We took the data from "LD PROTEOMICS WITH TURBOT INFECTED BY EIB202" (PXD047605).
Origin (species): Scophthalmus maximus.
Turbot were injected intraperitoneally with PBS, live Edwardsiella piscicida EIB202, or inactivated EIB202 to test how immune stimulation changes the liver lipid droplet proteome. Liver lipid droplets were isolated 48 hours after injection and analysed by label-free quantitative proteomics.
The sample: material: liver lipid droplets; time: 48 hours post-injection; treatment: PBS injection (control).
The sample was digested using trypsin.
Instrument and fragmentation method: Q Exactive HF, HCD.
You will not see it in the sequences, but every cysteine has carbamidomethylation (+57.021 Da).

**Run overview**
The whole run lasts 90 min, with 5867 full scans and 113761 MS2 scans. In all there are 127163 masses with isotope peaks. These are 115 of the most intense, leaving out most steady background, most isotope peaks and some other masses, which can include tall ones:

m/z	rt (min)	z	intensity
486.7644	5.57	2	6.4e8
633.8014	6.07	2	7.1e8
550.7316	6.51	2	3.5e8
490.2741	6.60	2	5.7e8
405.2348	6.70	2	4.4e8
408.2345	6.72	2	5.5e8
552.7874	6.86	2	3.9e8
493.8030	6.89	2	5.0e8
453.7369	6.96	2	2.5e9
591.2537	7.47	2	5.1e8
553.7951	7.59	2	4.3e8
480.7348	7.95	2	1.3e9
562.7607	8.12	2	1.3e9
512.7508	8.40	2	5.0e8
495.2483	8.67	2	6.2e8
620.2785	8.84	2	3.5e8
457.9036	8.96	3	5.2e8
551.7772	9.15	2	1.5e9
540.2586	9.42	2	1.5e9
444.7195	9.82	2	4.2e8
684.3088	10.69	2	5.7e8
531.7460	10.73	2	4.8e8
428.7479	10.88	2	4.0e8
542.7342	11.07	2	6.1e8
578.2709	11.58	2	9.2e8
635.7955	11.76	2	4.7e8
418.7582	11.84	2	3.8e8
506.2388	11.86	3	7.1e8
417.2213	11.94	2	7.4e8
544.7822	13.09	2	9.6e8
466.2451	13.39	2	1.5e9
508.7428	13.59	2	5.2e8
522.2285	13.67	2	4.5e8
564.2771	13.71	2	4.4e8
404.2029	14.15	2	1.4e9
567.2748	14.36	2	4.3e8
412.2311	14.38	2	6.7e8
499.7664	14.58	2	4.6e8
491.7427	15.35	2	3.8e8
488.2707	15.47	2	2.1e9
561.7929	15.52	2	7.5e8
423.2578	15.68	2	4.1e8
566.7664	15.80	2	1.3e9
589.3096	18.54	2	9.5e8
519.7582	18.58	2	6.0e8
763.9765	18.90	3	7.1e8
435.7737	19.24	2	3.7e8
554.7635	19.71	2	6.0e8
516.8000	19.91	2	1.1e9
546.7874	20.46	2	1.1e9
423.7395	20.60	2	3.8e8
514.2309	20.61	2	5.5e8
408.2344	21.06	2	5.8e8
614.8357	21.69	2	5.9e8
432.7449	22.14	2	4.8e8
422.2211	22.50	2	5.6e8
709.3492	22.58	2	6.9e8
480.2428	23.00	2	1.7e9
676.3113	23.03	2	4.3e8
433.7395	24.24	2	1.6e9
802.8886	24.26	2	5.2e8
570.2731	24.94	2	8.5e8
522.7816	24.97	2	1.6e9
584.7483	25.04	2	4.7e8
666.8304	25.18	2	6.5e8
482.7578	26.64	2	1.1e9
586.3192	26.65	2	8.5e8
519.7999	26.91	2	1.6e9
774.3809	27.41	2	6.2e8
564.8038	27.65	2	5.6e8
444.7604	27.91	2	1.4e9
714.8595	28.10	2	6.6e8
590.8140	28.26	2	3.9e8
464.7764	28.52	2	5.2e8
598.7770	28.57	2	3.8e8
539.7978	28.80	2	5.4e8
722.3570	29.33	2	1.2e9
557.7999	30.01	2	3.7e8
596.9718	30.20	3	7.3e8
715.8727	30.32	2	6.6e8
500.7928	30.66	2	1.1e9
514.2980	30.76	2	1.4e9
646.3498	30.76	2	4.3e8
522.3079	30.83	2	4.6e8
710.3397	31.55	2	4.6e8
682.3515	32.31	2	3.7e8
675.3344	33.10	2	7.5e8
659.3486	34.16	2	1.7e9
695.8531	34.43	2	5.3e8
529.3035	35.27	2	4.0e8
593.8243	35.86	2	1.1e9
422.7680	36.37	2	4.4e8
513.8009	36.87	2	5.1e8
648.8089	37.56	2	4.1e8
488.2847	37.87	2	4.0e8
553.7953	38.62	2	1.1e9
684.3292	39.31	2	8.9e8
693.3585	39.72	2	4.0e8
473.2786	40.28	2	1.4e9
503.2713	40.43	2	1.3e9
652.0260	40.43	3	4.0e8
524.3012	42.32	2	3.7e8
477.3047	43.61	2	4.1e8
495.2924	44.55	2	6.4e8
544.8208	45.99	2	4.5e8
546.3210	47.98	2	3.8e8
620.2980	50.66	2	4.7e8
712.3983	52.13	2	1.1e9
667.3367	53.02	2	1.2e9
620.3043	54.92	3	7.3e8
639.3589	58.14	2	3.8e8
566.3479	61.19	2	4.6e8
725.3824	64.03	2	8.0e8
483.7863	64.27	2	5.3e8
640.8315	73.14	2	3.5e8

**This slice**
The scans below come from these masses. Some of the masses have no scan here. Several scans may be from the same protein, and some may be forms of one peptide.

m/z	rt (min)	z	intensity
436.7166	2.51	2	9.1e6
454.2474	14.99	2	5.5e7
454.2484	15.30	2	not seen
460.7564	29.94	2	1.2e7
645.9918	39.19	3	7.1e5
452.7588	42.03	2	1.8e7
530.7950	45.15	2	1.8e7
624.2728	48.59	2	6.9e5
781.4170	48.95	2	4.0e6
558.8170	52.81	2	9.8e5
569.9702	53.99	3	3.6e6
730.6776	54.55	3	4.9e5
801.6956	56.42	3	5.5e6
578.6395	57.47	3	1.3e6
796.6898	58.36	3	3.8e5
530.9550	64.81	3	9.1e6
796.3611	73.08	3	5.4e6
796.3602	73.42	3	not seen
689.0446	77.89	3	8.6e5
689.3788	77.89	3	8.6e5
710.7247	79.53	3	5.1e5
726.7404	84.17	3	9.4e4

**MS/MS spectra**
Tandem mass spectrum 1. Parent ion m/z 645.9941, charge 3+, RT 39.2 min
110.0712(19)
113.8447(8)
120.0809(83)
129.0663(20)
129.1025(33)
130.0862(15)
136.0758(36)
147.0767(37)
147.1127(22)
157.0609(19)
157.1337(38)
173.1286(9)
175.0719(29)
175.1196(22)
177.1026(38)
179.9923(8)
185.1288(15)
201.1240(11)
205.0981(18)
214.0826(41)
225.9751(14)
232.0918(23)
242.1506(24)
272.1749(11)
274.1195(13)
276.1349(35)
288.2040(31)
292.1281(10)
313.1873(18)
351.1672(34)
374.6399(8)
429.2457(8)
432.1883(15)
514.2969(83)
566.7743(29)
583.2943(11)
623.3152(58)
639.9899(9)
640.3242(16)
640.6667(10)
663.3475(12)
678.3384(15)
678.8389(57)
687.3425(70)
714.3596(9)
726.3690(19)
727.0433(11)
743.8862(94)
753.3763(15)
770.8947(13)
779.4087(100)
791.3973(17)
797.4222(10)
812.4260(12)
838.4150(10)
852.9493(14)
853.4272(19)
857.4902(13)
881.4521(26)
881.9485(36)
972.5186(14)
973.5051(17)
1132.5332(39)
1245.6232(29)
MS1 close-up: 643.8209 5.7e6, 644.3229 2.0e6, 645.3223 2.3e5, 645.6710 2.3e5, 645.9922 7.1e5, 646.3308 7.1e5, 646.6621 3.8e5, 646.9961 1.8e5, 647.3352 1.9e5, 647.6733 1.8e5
Explained peaks: {"779.4087": "y13^2", "743.8862": "y12^2", "120.0809": "Imm-F", "514.2969": "y4", "687.3425": "y11^2", "623.3152": "y10^2", "678.8389": "y11-17^2", "214.0826": "b3-18", "1132.5332": "y9", "157.1337": "internal AL-28", "177.1026": "internal GF-28", "147.0767": "a2", "881.9485": "y15^2+i", "276.1349": "internal GFA", "288.2040": "y2", "1245.6232": "y10", "566.7743": "y9^2", "175.0719": "b2", "881.4521": "y15^2", "242.1506": "internal LQ", "232.0918": "b3", "175.1196": "y1", "157.0609": "b2-18", "313.1873": "y5-17^2", "205.0981": "internal GF", "640.3242": "precursor-17^3", "185.1288": "internal AL", "432.1883": "b5-18", "678.3384": "y11-18^2", "972.5186": "y8", "852.9493": "y14^2", "770.8947": "y13-17^2", "857.4902": "y7", "274.1195": "internal LC", "292.1281": "internal SGF", "639.9899": "precursor-18^3", "429.2457": "y7^2"}
Matches: {"SSGFALQLCDNTKPELR": "99%"}
Protein: Polypeptide N-acetylgalactosaminyltransferase (SMAX5B_018472, A0A2U9C8Y2)

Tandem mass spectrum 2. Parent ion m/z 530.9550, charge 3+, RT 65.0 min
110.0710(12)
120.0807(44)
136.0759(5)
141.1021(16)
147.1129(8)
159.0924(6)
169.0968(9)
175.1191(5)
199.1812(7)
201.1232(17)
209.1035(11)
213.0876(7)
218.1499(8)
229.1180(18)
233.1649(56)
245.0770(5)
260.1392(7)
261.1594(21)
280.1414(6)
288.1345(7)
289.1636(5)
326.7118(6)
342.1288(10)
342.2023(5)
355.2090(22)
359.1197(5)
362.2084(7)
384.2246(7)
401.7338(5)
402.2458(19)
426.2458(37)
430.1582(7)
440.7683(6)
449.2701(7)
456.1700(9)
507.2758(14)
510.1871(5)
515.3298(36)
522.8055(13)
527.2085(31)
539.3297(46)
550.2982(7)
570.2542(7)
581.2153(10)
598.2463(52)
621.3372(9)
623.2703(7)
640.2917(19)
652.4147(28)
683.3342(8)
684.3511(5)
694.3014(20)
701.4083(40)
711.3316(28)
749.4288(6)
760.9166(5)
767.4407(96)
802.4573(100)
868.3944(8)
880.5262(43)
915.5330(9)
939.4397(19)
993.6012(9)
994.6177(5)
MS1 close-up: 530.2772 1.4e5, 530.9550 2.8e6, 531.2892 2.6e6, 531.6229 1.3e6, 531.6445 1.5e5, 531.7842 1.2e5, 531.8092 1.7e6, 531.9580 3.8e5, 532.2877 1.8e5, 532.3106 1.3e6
Explained peaks: {"767.4407": "y7", "598.2463": "b6", "539.3297": "y5", "880.5262": "y8", "426.2458": "y4", "527.2085": "b5", "711.3316": "b7", "652.4147": "y6", "355.2090": "y3", "694.3014": "b7-17", "939.4397": "b9", "640.2917": "internal PDENAL", "229.1180": "internal ID", "201.1232": "y2-17", "141.1021": "a2", "507.2758": "y14^3", "110.0710": "Imm-H", "209.1035": "internal AH", "581.2153": "b6-17", "342.1288": "internal PDE", "456.1700": "internal PDEN", "993.6012": "y9", "169.0968": "b2", "218.1499": "y2", "683.3342": "a7", "147.1129": "y1", "384.2246": "y7^2", "213.0876": "internal PD", "430.1582": "internal DENA", "570.2542": "a6", "326.7118": "y6^2", "440.7683": "y8^2", "280.1414": "internal AHA", "749.4288": "y7-18", "510.1871": "b5-17", "359.1197": "internal DEN", "245.0770": "internal DE", "342.2023": "internal LID"}
Matches: {"APDENALIDLLAHAK": "99%"}
Protein: Peptidyl-tRNA hydrolase 2, mitochondrial (PTRH2, A0A8D3BUK7)
Further peaks fit a co-eluting peptide: FLTWLLNR, 2+, precursor 531.81. Ions: y1 175.1191, b2 261.1594, y2 289.1636, b3 362.2084, y3 402.2458, y4 515.3298, y5 701.4083, y6 802.4573

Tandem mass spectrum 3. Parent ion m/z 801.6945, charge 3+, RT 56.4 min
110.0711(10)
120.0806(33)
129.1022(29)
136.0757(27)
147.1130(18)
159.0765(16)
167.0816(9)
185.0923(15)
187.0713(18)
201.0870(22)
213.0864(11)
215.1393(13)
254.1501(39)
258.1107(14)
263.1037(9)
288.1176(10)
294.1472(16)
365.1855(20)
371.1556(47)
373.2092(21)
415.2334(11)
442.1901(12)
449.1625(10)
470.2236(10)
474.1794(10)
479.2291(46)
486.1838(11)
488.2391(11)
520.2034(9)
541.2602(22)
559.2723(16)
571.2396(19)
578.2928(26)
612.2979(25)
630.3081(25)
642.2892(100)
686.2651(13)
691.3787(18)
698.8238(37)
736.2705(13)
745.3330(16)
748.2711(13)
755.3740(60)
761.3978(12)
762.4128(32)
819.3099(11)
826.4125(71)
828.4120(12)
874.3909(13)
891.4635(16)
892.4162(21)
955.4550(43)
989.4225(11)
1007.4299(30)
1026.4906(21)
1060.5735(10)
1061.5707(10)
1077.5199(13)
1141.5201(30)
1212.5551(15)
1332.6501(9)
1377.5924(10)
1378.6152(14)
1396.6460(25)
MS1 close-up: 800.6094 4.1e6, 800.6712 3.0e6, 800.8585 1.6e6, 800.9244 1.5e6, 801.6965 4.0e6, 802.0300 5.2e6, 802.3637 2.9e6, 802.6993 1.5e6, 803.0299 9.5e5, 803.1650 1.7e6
Explained peaks: {"642.2892": "y5", "826.4125": "y7", "755.3740": "y6", "371.1556": "internal DPSA", "479.2291": "y4", "955.4550": "y8", "254.1501": "b3-18", "698.8238": "y13^2", "120.0806": "Imm-F", "762.4128": "y7-64", "1141.5201": "y10", "1007.4299": "b10", "129.1022": "y1-18", "136.0757": "Imm-Y", "578.2928": "y5-64", "630.3081": "b7", "1396.6460": "y13", "612.2979": "b7-18", "541.2602": "b6-18", "201.0870": "internal AE", "373.2092": "b4", "1026.4906": "y9", "365.1855": "y3", "571.2396": "internal PSADAE", "691.3787": "y6-64", "147.1130": "y1", "187.0713": "internal DA", "745.3330": "b8", "559.2723": "b6", "159.0765": "b2", "294.1472": "y2", "185.0923": "internal PS", "1212.5551": "y11", "258.1107": "internal DAA", "1378.6152": "y13-18", "1077.5199": "y10-64", "215.1393": "internal TI", "874.3909": "b9-18", "442.1901": "internal PSADA", "213.0864": "internal DP", "415.2334": "y4-64", "989.4225": "b10-18", "488.2391": "b5", "1377.5924": "b14", "470.2236": "b5-18", "288.1176": "internal TDA", "263.1037": "internal DF", "1332.6501": "y13-64", "167.0816": "internal PS-18"}
Matches: {"GTITDAADFDPSADAEALYNAM[Oxidation]K": "99%"}
Protein: Annexin (SMAX5B_019011, A0A2U9C6W4)

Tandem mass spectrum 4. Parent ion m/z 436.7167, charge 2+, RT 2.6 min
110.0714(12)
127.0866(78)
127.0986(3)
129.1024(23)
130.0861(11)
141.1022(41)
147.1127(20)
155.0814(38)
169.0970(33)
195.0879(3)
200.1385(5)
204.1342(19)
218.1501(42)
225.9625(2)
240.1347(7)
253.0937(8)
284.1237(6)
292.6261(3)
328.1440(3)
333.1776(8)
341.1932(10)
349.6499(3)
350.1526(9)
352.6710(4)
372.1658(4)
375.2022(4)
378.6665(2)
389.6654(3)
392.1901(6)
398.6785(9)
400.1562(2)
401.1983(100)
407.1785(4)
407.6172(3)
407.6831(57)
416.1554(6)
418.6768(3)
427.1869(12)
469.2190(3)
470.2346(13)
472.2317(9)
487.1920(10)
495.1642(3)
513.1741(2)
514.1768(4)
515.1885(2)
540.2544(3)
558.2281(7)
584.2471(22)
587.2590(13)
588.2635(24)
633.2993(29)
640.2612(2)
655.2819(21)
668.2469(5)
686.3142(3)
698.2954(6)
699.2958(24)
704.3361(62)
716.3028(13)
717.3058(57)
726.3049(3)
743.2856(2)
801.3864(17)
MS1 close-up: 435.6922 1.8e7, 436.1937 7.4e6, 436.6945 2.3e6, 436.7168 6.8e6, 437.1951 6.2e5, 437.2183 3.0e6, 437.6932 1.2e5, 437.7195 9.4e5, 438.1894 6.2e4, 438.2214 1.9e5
Explained peaks: {"401.1983": "y7^2", "704.3361": "y6", "218.1501": "y2", "141.1022": "a2", "169.0970": "b2", "633.2993": "y5", "129.1024": "y1-18", "584.2471": "internal PAYHD", "655.2819": "b6", "147.1127": "y1", "801.3864": "y7", "470.2346": "y4", "110.0714": "Imm-H", "130.0861": "y1-17", "487.1920": "internal AYHD", "253.0937": "internal HD", "333.1776": "y3", "240.1347": "b3", "392.1901": "y7-18^2", "416.1554": "internal YHD", "200.1385": "y2-18", "372.1658": "internal AYH", "352.6710": "y6^2", "469.2190": "internal PAYH", "540.2544": "b5", "328.1440": "b6^2"}
Matches: {"APAYHDAK": "99%"}
Protein: Annexin (SMAX5B_019011, A0A2U9C6W4)
Further peaks fit a co-eluting peptide: GPEDMHGK, 2+, precursor 435.69. Ions: b2 155.0814, y2 204.1342, b3 284.1237, y3 341.1932, y4 472.2317, y5 587.2590, y6 716.3028

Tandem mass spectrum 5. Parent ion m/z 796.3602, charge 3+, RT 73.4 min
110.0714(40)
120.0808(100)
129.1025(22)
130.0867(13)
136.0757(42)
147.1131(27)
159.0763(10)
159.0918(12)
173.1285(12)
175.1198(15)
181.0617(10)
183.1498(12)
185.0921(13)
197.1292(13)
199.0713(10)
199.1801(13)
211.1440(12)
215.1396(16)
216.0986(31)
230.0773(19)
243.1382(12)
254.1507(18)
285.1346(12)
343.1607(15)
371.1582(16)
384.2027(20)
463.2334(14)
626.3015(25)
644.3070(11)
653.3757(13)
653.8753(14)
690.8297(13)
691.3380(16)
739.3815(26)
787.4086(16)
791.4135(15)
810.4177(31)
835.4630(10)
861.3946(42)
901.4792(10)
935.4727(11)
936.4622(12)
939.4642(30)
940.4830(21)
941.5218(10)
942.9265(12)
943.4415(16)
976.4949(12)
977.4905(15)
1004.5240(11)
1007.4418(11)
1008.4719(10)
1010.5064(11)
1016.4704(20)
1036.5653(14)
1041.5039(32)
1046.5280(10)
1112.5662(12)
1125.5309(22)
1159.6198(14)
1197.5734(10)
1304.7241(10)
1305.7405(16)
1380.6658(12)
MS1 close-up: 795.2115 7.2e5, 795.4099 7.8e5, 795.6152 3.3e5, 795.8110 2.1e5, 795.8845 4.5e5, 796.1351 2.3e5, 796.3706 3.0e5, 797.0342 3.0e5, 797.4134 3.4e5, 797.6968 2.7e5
Compared with scan 3, the neutral mass is about 16.00 Da lighter. Shared peaks include that scan's b2, b10 and y1. Moved by the same mass: that scan's y4 to 463.2334, y5 to 626.3015, y6 to 739.3815, y7 to 810.4177, y8 to 939.4642.
Explained peaks: {"120.0808": "Imm-F", "136.0757": "Imm-Y", "810.4177": "y7", "939.4642": "y8", "147.1131": "y1", "739.3815": "y6", "626.3015": "y5", "1125.5309": "y10", "129.1025": "y1-18", "254.1507": "b3-18", "371.1582": "internal DPSA", "463.2334": "y4", "690.8297": "y13^2", "130.0867": "y1-17", "1380.6658": "y13", "1010.5064": "y9", "1007.4418": "b10", "159.0763": "b2"}
Matches: {"GTITDAADFDPSADAEALYNAMK": "90%"}
Protein: Annexin (SMAX5B_019011, A0A2U9C6W4)

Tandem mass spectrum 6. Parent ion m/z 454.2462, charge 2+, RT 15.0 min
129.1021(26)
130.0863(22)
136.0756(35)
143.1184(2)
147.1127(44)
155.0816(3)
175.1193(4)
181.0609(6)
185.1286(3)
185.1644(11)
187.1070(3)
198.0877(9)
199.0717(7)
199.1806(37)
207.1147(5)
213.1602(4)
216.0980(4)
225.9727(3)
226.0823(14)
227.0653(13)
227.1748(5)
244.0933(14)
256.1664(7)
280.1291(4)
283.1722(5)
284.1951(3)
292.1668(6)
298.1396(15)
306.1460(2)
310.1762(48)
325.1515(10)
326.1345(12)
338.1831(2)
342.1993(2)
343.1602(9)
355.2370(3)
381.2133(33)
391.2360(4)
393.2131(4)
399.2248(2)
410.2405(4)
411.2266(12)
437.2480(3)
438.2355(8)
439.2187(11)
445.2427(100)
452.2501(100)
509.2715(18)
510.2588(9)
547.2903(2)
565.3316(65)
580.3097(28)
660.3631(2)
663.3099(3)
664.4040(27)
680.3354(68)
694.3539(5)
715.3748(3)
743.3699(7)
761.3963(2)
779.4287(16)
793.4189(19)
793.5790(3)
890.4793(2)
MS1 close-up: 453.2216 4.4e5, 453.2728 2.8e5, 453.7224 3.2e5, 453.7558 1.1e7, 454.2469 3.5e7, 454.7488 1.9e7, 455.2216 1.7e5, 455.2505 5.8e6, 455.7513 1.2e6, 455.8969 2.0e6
Explained peaks: {"452.2501": "y4", "445.2427": "precursor-18^2", "565.3316": "y5", "310.1762": "y2", "147.1127": "y1", "136.0756": "Imm-Y", "381.2133": "y3", "580.3097": "b6-18", "664.4040": "y6", "129.1021": "y1-18", "130.0863": "y1-17", "509.2715": "b5-18", "779.4287": "y7", "244.0933": "b2", "226.0823": "b2-18", "227.0653": "b2-17", "326.1345": "b3-17", "185.1644": "internal VI-28", "439.2187": "b4-17", "325.1515": "b3-18", "510.2588": "b5-17", "343.1602": "b3", "438.2355": "b4-18", "256.1664": "internal IAA", "743.3699": "b7-18", "292.1668": "y2-18", "283.1722": "y5^2", "216.0980": "a2", "213.1602": "internal VI", "355.2370": "internal VIAA", "185.1286": "internal IA", "284.1951": "internal VIA", "399.2248": "internal DVIA", "306.1460": "internal AAY"}
Matches: {"QDVIAAYK": "99%"}
Protein: Annexin (SMAX5B_019011, A0A2U9C6W4)

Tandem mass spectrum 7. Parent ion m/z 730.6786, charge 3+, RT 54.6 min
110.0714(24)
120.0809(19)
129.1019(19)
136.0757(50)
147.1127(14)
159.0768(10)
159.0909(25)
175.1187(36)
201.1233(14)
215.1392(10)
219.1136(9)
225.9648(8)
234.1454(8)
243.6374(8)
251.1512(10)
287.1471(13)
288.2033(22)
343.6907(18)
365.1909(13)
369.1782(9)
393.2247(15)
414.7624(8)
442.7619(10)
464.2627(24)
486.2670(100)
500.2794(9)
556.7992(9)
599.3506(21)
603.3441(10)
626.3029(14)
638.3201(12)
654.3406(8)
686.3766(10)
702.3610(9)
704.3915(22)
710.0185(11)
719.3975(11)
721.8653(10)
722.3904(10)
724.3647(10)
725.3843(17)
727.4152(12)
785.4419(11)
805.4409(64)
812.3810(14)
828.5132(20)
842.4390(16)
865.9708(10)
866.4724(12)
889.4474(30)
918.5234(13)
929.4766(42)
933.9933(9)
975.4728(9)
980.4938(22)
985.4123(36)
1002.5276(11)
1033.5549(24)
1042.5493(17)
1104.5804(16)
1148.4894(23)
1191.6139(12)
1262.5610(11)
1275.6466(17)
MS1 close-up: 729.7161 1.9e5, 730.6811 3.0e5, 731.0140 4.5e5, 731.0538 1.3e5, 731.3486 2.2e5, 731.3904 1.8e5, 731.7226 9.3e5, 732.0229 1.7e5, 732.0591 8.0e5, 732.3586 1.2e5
Explained peaks: {"486.2670": "y4", "136.0757": "Imm-Y", "929.4766": "y8", "985.4123": "b8", "175.1187": "y1", "159.0909": "Imm-W", "110.0714": "Imm-H", "1148.4894": "b9", "599.3506": "y5", "120.0809": "Imm-F", "1042.5493": "y9", "842.4390": "y7", "727.4152": "y6", "243.6374": "y4^2"}
Matches: {"WDEGHFNVYLSDQIPVDR": "90%"}
Protein: Polypeptide N-acetylgalactosaminyltransferase (SMAX5B_018472, A0A2U9C8Y2)

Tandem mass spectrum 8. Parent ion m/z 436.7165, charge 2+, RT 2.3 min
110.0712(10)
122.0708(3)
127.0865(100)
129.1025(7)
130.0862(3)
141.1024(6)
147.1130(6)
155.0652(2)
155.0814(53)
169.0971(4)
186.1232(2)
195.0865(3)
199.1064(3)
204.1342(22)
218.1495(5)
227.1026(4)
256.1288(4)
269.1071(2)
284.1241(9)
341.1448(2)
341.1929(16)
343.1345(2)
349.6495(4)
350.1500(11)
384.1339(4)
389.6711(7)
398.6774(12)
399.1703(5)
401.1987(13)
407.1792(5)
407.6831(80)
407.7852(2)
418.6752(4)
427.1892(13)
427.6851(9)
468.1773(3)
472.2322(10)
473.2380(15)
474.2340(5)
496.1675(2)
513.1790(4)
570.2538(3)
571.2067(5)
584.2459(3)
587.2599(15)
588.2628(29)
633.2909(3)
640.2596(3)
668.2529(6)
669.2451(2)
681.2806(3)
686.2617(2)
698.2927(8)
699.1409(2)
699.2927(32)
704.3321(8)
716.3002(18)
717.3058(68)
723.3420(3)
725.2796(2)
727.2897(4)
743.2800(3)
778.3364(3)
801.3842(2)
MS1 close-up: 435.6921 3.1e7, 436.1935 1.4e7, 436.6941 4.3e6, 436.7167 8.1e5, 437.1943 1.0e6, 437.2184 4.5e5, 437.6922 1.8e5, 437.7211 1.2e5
The same precursor as scan 4 and at about the same time. Recurring here: that scan's b2, y1, y2, y5, y6, y7 and y7^2.
Explained peaks: {"401.1987": "y7^2", "110.0712": "Imm-H", "704.3321": "y6", "129.1025": "y1-18", "141.1024": "a2", "147.1130": "y1", "218.1495": "y2", "169.0971": "b2", "130.0862": "y1-17", "633.2909": "y5", "801.3842": "y7"}
Matches: {"APAYHDAK": "90%"}
Protein: Annexin (SMAX5B_019011, A0A2U9C6W4)
Further peaks fit a co-eluting peptide: GPEDMHGK, 2+, precursor 435.69. Ions: b2 155.0814, y2 204.1342, b3 284.1241, y3 341.1929, y4 472.2322, y5 587.2599, y6 716.3002

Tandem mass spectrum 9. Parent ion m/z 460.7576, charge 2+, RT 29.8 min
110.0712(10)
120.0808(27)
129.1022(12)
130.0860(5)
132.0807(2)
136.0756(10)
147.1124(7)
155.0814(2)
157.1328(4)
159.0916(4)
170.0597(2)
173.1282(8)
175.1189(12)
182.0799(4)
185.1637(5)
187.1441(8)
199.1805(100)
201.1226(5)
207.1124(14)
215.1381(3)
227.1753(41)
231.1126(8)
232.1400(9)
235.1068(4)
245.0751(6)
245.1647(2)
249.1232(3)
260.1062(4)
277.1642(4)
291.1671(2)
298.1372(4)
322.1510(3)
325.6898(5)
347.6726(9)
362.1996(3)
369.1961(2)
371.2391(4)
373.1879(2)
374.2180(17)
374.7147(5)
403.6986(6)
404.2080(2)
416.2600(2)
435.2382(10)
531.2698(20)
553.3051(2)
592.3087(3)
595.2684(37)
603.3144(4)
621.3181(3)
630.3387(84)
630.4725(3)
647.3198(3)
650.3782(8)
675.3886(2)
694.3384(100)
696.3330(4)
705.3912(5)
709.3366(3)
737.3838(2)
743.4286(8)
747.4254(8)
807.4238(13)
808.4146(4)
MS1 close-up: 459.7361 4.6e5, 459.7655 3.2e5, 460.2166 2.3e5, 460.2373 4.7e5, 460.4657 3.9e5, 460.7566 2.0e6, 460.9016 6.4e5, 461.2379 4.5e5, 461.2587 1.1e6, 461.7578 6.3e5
Explained peaks: {"199.1805": "a2", "694.3384": "y5", "630.3387": "y5-64", "227.1753": "b2", "595.2684": "y4", "531.2698": "y4-64", "807.4238": "y6", "175.1189": "y1", "435.2382": "y3", "347.6726": "y5^2", "260.1062": "internal VC", "298.1372": "y4^2", "371.2391": "y3-64", "322.1510": "y2", "373.1879": "internal IVC"}
Matches: {"LIVCLM[Oxidation]R": "99%"}
Protein: Annexin (SMAX5B_019011, A0A2U9C6W4)

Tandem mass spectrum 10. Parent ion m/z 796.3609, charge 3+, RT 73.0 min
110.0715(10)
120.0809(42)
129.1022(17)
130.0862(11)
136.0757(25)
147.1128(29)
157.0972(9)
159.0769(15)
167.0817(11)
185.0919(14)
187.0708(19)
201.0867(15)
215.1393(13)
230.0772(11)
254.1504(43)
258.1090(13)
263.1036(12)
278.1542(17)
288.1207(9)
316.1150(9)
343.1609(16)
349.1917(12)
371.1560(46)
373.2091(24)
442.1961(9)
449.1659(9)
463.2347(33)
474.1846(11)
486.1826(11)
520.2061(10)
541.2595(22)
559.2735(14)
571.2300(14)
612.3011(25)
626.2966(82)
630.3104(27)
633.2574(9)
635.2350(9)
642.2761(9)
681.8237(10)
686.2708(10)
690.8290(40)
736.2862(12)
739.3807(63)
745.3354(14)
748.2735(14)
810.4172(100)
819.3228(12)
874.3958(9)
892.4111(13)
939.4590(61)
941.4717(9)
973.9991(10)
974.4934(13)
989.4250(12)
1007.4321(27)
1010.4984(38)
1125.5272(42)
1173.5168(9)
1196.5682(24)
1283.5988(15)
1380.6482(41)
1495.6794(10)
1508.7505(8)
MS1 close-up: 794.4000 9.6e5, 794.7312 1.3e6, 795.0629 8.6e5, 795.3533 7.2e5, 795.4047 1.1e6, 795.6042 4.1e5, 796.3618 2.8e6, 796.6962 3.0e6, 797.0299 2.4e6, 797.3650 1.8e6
The same precursor as scan 5 and at about the same time. The peaks in common include scan 5's y5, y6, y7, y8, y9, y10, y13 and y13^2.
Explained peaks: {"810.4172": "y7", "626.2966": "y5", "739.3807": "y6", "939.4590": "y8", "371.1560": "internal DPSA", "254.1504": "b3-18", "1125.5272": "y10", "120.0809": "Imm-F", "1380.6482": "y13", "690.8290": "y13^2", "1010.4984": "y9", "463.2347": "y4", "147.1128": "y1", "630.3104": "b7", "1007.4321": "b10", "612.3011": "b7-18", "136.0757": "Imm-Y", "1196.5682": "y11", "373.2091": "b4", "541.2595": "b6-18", "187.0708": "internal DA", "278.1542": "y2", "129.1022": "y1-18", "159.0769": "b2", "201.0867": "internal AE", "1283.5988": "y12", "185.0919": "internal PS", "745.3354": "b8", "559.2735": "b6", "258.1090": "internal DAA", "892.4111": "b9", "215.1393": "internal TI", "349.1917": "y3", "989.4250": "b10-18", "263.1036": "internal DF", "130.0862": "y1-17", "167.0817": "internal PS-18", "1495.6794": "y14", "681.8237": "y13-18^2", "874.3958": "b9-18", "288.1207": "internal TDA", "316.1150": "internal DAE", "442.1961": "internal PSADA", "1173.5168": "b12-18", "157.0972": "internal PS-28", "449.1659": "internal ADFD"}
Matches: {"GTITDAADFDPSADAEALYNAMK": "99%"}
Protein: Annexin (SMAX5B_019011, A0A2U9C6W4)

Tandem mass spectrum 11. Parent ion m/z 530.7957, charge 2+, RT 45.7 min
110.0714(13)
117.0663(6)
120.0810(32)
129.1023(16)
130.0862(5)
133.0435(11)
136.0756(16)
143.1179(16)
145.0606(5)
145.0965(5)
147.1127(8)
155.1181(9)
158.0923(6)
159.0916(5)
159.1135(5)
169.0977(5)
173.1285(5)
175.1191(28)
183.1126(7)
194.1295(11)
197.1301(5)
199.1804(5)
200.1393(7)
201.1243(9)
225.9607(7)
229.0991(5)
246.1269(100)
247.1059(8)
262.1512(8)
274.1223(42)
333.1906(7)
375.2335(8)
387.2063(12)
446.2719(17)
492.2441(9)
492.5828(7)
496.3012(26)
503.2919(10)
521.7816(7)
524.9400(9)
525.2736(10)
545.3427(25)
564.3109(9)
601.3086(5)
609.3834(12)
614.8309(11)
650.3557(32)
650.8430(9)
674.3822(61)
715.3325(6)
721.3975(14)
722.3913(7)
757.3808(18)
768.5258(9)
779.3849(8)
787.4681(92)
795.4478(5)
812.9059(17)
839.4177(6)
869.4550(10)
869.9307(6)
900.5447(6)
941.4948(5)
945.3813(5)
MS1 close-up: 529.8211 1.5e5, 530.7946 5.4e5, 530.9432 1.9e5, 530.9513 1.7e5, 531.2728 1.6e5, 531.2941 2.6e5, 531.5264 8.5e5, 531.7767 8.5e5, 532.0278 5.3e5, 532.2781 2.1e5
Explained peaks: {"246.1269": "a2", "787.4681": "y7", "674.3822": "y6", "274.1223": "b2", "175.1191": "y1", "545.3427": "y5", "446.2719": "y4", "387.2063": "b3", "133.0435": "a1", "262.1512": "y2", "333.1906": "y3", "158.0923": "y1-17", "900.5447": "y8"}
Matches: {"CLIEVLASR": "99%"}
Protein: Annexin (SMAX5B_019011, A0A2U9C6W4)
Further peaks fit a co-eluting peptide: KLEAAEDIAFQLSR, 3+, precursor 530.96. Ions: y3 375.2335, y4 503.2919, y6 721.3975, b9 941.4948

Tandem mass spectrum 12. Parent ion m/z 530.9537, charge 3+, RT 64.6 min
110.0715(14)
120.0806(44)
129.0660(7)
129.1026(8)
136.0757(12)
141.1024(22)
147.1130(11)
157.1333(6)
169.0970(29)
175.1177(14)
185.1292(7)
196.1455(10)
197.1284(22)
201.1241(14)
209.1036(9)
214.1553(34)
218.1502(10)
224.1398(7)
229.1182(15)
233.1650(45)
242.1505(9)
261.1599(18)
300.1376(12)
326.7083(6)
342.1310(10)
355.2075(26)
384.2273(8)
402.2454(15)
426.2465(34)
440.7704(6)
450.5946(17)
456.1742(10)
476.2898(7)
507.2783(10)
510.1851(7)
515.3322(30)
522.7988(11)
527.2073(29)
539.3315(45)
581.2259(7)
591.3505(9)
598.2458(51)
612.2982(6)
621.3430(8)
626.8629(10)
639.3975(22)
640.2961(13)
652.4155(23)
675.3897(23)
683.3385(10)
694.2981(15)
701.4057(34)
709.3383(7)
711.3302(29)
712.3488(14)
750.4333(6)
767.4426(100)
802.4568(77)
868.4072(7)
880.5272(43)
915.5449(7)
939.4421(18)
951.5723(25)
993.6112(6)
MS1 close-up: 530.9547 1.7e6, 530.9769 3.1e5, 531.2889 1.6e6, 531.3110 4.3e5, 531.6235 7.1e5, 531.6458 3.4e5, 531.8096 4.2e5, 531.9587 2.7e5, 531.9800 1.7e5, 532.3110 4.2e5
The same precursor as scan 2 and at about the same time. Shared peaks include that scan's y6, y6^2, y7, y7^2, y8, y8^2, y9 and y14^3.
Explained peaks: {"767.4426": "y7", "598.2458": "b6", "539.3315": "y5", "880.5272": "y8", "426.2465": "y4", "711.3302": "b7", "527.2073": "b5", "169.0970": "b2", "355.2075": "y3", "652.4155": "y6", "141.1024": "a2", "939.4421": "b9", "229.1182": "internal ID", "694.2981": "b7-17", "110.0715": "Imm-H", "201.1241": "y2-17", "640.2961": "internal PDENAL", "147.1130": "y1", "342.1310": "internal PDE", "218.1502": "y2", "507.2783": "y14^3", "683.3385": "a7", "456.1742": "internal PDEN", "209.1036": "internal AH", "129.1026": "y1-18", "384.2273": "y7^2", "185.1292": "internal AL", "510.1851": "b5-17", "581.2259": "b6-17", "157.1333": "internal AL-28", "993.6112": "y9", "326.7083": "y6^2", "440.7704": "y8^2"}
Matches: {"APDENALIDLLAHAK": "99%"}
Protein: Peptidyl-tRNA hydrolase 2, mitochondrial (PTRH2, A0A8D3BUK7)
Further peaks fit a co-eluting peptide: FLTWLLNR, 2+, precursor 531.81. Ions: y1 175.1177, b2 261.1599, y3 402.2454, y4 515.3322, y5 701.4057, y6 802.4568, y7 915.5449

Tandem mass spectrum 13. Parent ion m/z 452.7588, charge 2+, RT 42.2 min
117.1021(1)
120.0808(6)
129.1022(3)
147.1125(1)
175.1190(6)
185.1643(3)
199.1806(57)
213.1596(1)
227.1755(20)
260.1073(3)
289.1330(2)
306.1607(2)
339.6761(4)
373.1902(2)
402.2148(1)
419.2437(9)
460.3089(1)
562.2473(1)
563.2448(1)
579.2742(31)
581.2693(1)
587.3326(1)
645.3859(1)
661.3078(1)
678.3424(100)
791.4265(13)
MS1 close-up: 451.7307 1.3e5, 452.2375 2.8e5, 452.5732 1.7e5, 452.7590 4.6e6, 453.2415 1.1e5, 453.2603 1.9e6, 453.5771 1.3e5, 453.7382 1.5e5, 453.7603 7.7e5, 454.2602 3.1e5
Compared with scan 9, this peptide measures about 16.00 Da lighter. The peaks in common include that scan's b2 and y1. Shifted by that mass, divided by the ion's charge: that scan's y2 to 306.1607, y3 to 419.2437, y4 to 579.2742, y5 to 678.3424, y5^2 to 339.6761.
Explained peaks: {"678.3424": "y5", "199.1806": "a2", "579.2742": "y4", "227.1755": "b2", "791.4265": "y6", "419.2437": "y3", "175.1190": "y1", "339.6761": "y5^2", "260.1073": "internal VC", "185.1643": "internal IV-28", "306.1607": "y2", "373.1902": "internal IVC", "289.1330": "y2-17", "562.2473": "y4-17", "402.2148": "y3-17", "213.1596": "internal IV"}
Matches: {"LIVCLMR": "99%"}
Protein: Annexin (SMAX5B_019011, A0A2U9C6W4)

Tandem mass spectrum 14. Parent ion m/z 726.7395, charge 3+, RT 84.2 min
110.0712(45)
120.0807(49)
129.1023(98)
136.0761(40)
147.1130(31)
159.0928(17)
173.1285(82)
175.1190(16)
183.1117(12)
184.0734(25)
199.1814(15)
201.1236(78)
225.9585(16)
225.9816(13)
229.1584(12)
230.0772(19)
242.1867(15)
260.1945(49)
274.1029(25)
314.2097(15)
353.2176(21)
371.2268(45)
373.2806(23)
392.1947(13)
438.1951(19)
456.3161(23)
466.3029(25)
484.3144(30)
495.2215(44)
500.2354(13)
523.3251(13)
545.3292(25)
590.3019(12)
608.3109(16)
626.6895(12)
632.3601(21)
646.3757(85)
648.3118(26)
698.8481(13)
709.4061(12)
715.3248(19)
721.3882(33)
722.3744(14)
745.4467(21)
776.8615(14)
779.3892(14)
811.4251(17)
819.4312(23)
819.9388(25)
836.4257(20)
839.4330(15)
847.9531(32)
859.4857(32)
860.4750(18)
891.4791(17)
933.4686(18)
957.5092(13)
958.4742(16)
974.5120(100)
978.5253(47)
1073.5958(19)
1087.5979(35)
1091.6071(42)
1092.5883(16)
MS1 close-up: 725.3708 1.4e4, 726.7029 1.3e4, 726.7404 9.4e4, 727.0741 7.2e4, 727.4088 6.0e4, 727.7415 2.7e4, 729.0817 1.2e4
Explained peaks: {"974.5120": "y9", "646.3757": "y6", "173.1285": "a2", "201.1236": "b2", "260.1945": "y2", "978.5253": "b11", "371.2268": "b4", "1091.6071": "b12", "1087.5979": "y10", "859.4857": "y8", "847.9531": "y17^2", "484.3144": "b5", "466.3029": "b5-18", "819.9388": "y16^2+i", "274.1029": "internal TGD", "545.3292": "y5", "456.3161": "a5", "819.4312": "y16^2", "373.2806": "y3", "353.2176": "b4-18", "745.4467": "y7", "230.0772": "internal DN", "1073.5958": "b12-18", "438.1951": "internal PGPAD", "242.1867": "y2-18", "839.4330": "y17-17^2", "314.2097": "b3", "523.3251": "b6-18", "183.1117": "b2-18"}
Matches: {"TVLGIGPGPADLIDNVTGDLKL": "99%"}
Protein: Peptidyl-tRNA hydrolase 2, mitochondrial (PTRH2, A0A8D3BUK7)

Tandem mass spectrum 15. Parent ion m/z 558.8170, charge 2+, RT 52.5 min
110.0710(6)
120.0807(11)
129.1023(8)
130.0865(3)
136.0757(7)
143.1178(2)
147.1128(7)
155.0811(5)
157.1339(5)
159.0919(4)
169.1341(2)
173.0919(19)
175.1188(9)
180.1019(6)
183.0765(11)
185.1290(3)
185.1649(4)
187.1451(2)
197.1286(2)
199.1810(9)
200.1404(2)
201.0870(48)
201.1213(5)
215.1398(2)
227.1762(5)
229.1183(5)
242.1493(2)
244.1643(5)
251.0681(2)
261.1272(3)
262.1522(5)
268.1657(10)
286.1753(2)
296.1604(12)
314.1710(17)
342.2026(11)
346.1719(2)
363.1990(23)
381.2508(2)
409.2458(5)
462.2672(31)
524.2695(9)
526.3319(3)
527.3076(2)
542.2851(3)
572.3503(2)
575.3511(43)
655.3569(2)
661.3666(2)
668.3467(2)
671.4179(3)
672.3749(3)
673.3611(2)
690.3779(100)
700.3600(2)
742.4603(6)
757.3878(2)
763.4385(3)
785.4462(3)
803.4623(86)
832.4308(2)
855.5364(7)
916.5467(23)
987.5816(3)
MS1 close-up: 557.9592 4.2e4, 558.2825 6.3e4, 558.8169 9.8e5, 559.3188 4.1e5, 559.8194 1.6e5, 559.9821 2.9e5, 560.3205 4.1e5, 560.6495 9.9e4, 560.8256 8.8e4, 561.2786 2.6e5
Explained peaks: {"690.3779": "y6", "803.4623": "y7", "201.0870": "b2", "575.3511": "y5", "462.2672": "y4", "916.5467": "y8", "363.1990": "y3", "173.0919": "a2", "314.1710": "b3", "296.1604": "b3-18", "183.0765": "b2-18", "342.2026": "internal ILD", "199.1810": "internal IL-28", "175.1188": "y1", "524.2695": "b5-18", "227.1762": "internal IL", "262.1522": "y2", "409.2458": "b4-18", "229.1183": "internal LD", "201.1213": "internal VT", "157.1339": "internal AI-28", "987.5816": "y9", "185.1290": "internal AI", "785.4462": "y7-18", "542.2851": "b5", "286.1753": "a3", "346.1719": "y3-17"}
Matches: {"EAILDLVTSR": "99%"}
Protein: Annexin (SMAX5B_019011, A0A2U9C6W4)

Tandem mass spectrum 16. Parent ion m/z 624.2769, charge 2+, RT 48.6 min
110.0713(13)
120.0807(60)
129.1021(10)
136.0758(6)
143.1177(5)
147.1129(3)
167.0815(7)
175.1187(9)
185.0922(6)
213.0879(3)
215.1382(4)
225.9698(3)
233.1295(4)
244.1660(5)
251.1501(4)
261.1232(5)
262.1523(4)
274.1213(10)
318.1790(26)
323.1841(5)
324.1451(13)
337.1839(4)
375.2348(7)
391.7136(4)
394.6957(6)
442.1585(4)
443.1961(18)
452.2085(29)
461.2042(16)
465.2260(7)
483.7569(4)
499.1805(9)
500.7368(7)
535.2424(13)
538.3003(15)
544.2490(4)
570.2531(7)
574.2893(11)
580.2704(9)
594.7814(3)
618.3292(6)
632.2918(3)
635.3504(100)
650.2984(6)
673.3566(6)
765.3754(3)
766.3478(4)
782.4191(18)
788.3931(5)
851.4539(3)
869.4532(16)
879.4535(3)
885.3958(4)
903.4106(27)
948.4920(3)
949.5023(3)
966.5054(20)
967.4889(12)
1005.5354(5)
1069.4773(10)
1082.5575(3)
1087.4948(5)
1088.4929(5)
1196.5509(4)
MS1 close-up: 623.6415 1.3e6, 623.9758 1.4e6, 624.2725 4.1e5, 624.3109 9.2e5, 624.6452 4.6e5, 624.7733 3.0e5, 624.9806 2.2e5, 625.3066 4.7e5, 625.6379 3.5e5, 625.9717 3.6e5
Explained peaks: no assignments
Matches: no peptide assigned

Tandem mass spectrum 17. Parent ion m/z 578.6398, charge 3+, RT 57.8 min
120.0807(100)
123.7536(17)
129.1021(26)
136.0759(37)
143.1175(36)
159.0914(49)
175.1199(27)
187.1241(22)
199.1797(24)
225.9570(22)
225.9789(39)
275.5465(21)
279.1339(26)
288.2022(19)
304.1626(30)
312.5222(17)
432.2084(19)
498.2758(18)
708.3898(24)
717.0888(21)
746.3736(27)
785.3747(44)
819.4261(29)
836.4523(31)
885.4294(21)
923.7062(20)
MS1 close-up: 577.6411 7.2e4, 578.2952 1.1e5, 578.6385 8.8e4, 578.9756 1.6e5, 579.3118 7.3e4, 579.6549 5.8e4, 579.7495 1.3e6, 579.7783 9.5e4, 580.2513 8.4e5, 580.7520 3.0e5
Explained peaks: no assignments
Matches: no reliable match

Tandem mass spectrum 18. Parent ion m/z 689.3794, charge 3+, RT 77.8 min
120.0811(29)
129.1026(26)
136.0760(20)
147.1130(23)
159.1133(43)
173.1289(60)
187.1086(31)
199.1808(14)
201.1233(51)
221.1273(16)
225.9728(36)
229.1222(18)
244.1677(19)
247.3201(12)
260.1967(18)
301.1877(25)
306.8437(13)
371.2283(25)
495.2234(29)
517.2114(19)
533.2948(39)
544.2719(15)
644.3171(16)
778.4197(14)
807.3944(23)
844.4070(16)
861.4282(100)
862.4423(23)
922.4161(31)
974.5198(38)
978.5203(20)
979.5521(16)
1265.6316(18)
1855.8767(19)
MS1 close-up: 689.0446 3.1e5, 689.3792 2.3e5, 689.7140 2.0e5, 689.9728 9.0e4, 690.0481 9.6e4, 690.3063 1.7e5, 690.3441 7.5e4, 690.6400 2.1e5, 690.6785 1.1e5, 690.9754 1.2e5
Explained peaks: {"861.4282": "y8", "173.1289": "a2", "201.1233": "b2", "533.2948": "y5", "974.5198": "y9", "129.1026": "y1-18", "371.2283": "b4", "147.1130": "y1", "978.5203": "b11", "260.1967": "y2", "844.4070": "y8-17"}
Matches: {"TVLGIGPGPADLIDNVTGDLK via the M+1 peak": "90%"}
Protein: Peptidyl-tRNA hydrolase 2, mitochondrial (PTRH2, A0A8D3BUK7)

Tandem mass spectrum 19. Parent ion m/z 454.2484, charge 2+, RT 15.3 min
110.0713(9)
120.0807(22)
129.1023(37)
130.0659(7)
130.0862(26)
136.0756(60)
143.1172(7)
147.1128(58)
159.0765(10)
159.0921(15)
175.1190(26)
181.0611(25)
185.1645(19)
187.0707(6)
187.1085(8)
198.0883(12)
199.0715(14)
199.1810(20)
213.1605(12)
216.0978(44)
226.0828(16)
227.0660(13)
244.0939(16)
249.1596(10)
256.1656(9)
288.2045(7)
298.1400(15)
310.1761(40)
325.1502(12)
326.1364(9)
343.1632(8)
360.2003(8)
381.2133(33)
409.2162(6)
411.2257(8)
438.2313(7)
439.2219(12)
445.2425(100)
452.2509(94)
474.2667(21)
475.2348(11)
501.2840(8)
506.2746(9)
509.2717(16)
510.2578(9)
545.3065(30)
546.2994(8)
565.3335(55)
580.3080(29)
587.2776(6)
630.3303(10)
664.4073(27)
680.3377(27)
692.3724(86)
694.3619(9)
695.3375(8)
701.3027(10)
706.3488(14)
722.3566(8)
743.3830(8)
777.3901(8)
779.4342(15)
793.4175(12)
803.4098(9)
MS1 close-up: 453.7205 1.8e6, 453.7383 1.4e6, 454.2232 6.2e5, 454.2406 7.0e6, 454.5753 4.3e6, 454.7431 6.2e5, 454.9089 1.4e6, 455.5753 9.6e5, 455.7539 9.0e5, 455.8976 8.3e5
The same precursor as scan 6 and at about the same time. The peaks in common include that scan's b3, y1, y2, y3, y4, y5, y6 and y7.
Explained peaks: {"445.2425": "precursor-18^2", "452.2509": "y4", "136.0756": "Imm-Y", "147.1128": "y1", "565.3335": "y5", "216.0978": "a2", "310.1761": "y2", "129.1023": "y1-18", "381.2133": "y3", "580.3080": "b6-18", "664.4073": "y6", "130.0862": "y1-17", "185.1645": "internal VI-28", "509.2717": "b5-18", "226.0828": "b2-18", "244.0939": "b2", "779.4342": "y7", "227.0660": "b2-17", "213.1605": "internal VI", "325.1502": "b3-18", "439.2219": "b4-17", "256.1656": "internal IAA", "326.1364": "b3-17", "510.2578": "b5-17", "743.3830": "b7-18", "343.1632": "b3", "438.2313": "b4-18"}
Matches: {"QDVIAAYK": "99%"}
Protein: Annexin (SMAX5B_019011, A0A2U9C6W4)

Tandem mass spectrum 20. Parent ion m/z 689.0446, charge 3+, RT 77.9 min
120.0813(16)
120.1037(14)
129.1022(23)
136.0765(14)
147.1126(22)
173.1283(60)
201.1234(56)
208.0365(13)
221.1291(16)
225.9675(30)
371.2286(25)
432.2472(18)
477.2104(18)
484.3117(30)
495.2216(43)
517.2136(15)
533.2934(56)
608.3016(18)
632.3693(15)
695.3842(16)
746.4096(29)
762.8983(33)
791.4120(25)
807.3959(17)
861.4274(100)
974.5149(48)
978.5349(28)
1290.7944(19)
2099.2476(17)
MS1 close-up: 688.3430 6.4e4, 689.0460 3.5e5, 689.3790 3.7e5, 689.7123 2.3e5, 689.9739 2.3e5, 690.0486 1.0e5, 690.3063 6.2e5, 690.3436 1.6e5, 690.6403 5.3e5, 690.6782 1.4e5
Against scan 14, this peptide measures about 113.08 Da lighter. Recurring here: scan 14's b2, b4, b5 and b11. Moved by the same mass: that scan's y2 to 147.1126 (y1 here), y5 to 432.2472 (y4 here), y6 to 533.2934 (y5 here), y7 to 632.3693 (y6 here), y8 to 746.4096 (y7 here).
Explained peaks: {"861.4274": "y8", "173.1283": "a2", "201.1234": "b2", "533.2934": "y5", "974.5149": "y9", "762.8983": "y15^2", "484.3117": "b5", "746.4096": "y7", "978.5349": "b11", "371.2286": "b4", "791.4120": "y16^2", "129.1022": "y1-18", "147.1126": "y1", "432.2472": "y4", "632.3693": "y6"}
Matches: {"TVLGIGPGPADLIDNVTGDLK": "99%"}
Protein: Peptidyl-tRNA hydrolase 2, mitochondrial (PTRH2, A0A8D3BUK7)

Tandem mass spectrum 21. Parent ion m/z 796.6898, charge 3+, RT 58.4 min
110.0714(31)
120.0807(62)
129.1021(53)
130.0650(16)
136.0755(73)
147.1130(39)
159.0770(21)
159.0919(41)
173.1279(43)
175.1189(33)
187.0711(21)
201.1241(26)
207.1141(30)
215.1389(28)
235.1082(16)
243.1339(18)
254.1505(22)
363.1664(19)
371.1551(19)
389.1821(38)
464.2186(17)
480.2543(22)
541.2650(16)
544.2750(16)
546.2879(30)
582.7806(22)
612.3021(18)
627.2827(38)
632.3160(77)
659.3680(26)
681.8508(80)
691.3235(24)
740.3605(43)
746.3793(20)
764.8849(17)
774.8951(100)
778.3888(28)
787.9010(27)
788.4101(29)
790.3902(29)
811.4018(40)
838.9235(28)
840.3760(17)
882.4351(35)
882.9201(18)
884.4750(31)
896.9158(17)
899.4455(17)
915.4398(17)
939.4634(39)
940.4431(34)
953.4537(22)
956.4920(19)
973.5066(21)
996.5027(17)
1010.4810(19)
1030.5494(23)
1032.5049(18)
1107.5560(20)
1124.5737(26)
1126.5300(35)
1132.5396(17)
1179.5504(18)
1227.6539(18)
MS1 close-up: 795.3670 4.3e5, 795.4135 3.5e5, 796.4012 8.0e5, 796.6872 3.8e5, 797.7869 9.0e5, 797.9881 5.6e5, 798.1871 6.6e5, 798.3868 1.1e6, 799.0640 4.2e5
Relative to scan 10, the neutral mass is about 0.99 Da heavier. Recurring here: that scan's b2 and y1. Moved by the same mass: that scan's y4 to 464.2186, y5 to 627.2827, y6 to 740.3605, y7 to 811.4018, y8 to 940.4431.
Explained peaks: {"136.0755": "Imm-Y", "120.0807": "Imm-F", "129.1021": "y1-18", "740.3605": "y6", "811.4018": "y7", "147.1130": "y1", "627.2827": "y5", "1126.5300": "y10", "940.4431": "y8", "691.3235": "y13^2", "254.1505": "b3-18", "159.0770": "b2", "371.1551": "internal DPSA", "1179.5504": "y11-18", "612.3021": "b7-18", "464.2186": "y4", "541.2650": "b6-18"}
Matches: {"GTITDAADFDPSADAEALYN[Deamidated]AMK": "85%"}
Protein: Annexin (SMAX5B_019011, A0A2U9C6W4)

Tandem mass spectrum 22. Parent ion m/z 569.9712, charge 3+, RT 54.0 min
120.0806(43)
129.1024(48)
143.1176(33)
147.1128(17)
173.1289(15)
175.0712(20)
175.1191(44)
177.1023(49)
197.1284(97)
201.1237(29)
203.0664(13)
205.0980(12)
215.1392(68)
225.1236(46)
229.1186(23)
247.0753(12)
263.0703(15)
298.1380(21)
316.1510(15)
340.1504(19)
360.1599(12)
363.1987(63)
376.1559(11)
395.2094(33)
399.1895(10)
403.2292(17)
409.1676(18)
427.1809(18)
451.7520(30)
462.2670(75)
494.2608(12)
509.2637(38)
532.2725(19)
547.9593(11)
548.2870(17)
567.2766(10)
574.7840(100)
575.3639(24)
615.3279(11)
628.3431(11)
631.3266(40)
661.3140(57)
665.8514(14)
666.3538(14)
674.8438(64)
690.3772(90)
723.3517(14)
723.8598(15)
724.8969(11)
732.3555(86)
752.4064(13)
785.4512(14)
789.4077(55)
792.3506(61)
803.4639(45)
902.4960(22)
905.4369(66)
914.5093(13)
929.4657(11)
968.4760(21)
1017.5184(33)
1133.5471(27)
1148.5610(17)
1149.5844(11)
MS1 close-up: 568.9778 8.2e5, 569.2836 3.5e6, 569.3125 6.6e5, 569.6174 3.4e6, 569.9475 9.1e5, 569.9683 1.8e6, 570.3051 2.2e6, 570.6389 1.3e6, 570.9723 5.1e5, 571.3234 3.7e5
Against scan 15, the neutral mass is about 591.27 Da heavier. Shared peaks include that scan's y1, y3, y4, y6 and y7. Shifted by that mass: scan 15's b2 to 792.3506 (b8 here), b3 to 905.4369 (b9 here), b5 to 1133.5471 (b11 here).
Explained peaks: {"690.3772": "y6", "462.2670": "y4", "905.4369": "b9", "363.1987": "y3", "792.3506": "b8", "177.1023": "a2", "803.4639": "y7", "175.1191": "y1", "120.0806": "Imm-F", "1133.5471": "b11", "785.4512": "y7-18", "752.4064": "y14^2", "205.0980": "b2", "567.2766": "b11^2"}
Matches: {"GFGSDKEAILDLVTSR": "99%"}
Protein: Annexin (SMAX5B_019011, A0A2U9C6W4)
Further peaks fit a co-eluting peptide: ELDSLMDIKEELDR, 3+, precursor 569.28. Ions: y3 403.2292, y4 532.2725, y5 661.3140, y6 789.4077, y7 902.4960, y8 1017.5184, y9 1148.5610

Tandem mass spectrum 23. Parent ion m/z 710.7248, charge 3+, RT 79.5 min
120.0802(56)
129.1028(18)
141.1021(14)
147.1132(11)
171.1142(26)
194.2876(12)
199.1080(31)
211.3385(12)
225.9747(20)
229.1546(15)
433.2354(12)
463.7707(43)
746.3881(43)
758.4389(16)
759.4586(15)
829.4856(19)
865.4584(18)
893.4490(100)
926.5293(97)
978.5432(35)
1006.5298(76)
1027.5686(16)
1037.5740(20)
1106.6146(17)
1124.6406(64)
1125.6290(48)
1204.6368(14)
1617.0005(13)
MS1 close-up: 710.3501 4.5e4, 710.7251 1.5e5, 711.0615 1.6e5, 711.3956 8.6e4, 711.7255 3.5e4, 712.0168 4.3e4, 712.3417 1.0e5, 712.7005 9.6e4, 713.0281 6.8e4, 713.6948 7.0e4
Explained peaks: {"893.4490": "b7", "926.5293": "y8", "1006.5298": "b8", "1124.6406": "y10", "120.0802": "Imm-F", "746.3881": "b6", "463.7707": "y8^2", "978.5432": "b17^2", "199.1080": "internal PT", "171.1142": "internal PT-28", "829.4856": "y7", "865.4584": "a7", "1106.6146": "y10-18", "758.4389": "y6", "1027.5686": "y9", "1204.6368": "b10"}
Matches: {"LREEFAFLPTPALDLLER": "90%"}
Protein: Cyclin-dependent kinase 12 (SMAX5B_011125, A0A2U9CXV4)

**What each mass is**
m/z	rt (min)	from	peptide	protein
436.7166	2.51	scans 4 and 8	APAYHDAK	Annexin (A0A2U9C6W4)
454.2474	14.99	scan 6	QDVIAAYK	Annexin (A0A2U9C6W4)
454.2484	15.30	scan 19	QDVIAAYK	Annexin (A0A2U9C6W4)
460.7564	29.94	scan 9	LIVCLM[Oxidation]R	Annexin (A0A2U9C6W4)
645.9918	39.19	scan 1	SSGFALQLCDNTKPELR	Polypeptide N-acetylgalactosaminyltransferase (A0A2U9C8Y2)
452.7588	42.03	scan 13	LIVCLMR	Annexin (A0A2U9C6W4)
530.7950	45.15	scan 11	CLIEVLASR	Annexin (A0A2U9C6W4)
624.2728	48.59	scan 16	not assigned	-
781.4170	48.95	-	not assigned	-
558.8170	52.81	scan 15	EAILDLVTSR	Annexin (A0A2U9C6W4)
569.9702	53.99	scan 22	GFGSDKEAILDLVTSR	Annexin (A0A2U9C6W4)
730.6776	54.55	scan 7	WDEGHFNVYLSDQIPVDR	Polypeptide N-acetylgalactosaminyltransferase (A0A2U9C8Y2)
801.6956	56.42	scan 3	GTITDAADFDPSADAEALYNAM[Oxidation]K	Annexin (A0A2U9C6W4)
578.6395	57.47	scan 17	not assigned	-
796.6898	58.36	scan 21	GTITDAADFDPSADAEALYN[Deamidated]AMK	Annexin (A0A2U9C6W4)
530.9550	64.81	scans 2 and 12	APDENALIDLLAHAK	PTRH2
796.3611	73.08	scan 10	GTITDAADFDPSADAEALYNAMK	Annexin (A0A2U9C6W4)
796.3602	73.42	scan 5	GTITDAADFDPSADAEALYNAMK	Annexin (A0A2U9C6W4)
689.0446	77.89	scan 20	TVLGIGPGPADLIDNVTGDLK	PTRH2
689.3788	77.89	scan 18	TVLGIGPGPADLIDNVTGDLK via the M+1 peak	PTRH2
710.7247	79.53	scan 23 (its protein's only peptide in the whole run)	LREEFAFLPTPALDLLER	Cyclin-dependent kinase 12 (A0A2U9CXV4) (rests on one peptide)
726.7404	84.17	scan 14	TVLGIGPGPADLIDNVTGDLKL	PTRH2

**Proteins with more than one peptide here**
- Scans 1 and 7: 2 peptides of Polypeptide N-acetylgalactosaminyltransferase (SMAX5B_018472, A0A2U9C8Y2). These scans cover residues 343-360 and 751-767 of its 823 residues.
- Scans 2, 12, 14, 18 and 20: 3 peptides of Peptidyl-tRNA hydrolase 2, mitochondrial (PTRH2, A0A8D3BUK7). These scans cover residues 175-189 and 212-233 of its 234 residues.
- Scans 3, 4, 5, 6, 8, 9, 10, 11, 13, 15, 19, 21 and 22: 7 peptides of Annexin (SMAX5B_019011, A0A2U9C6W4). These scans cover residues 5-43, 49-56, 78-92 and 107-115 of its 660 residues.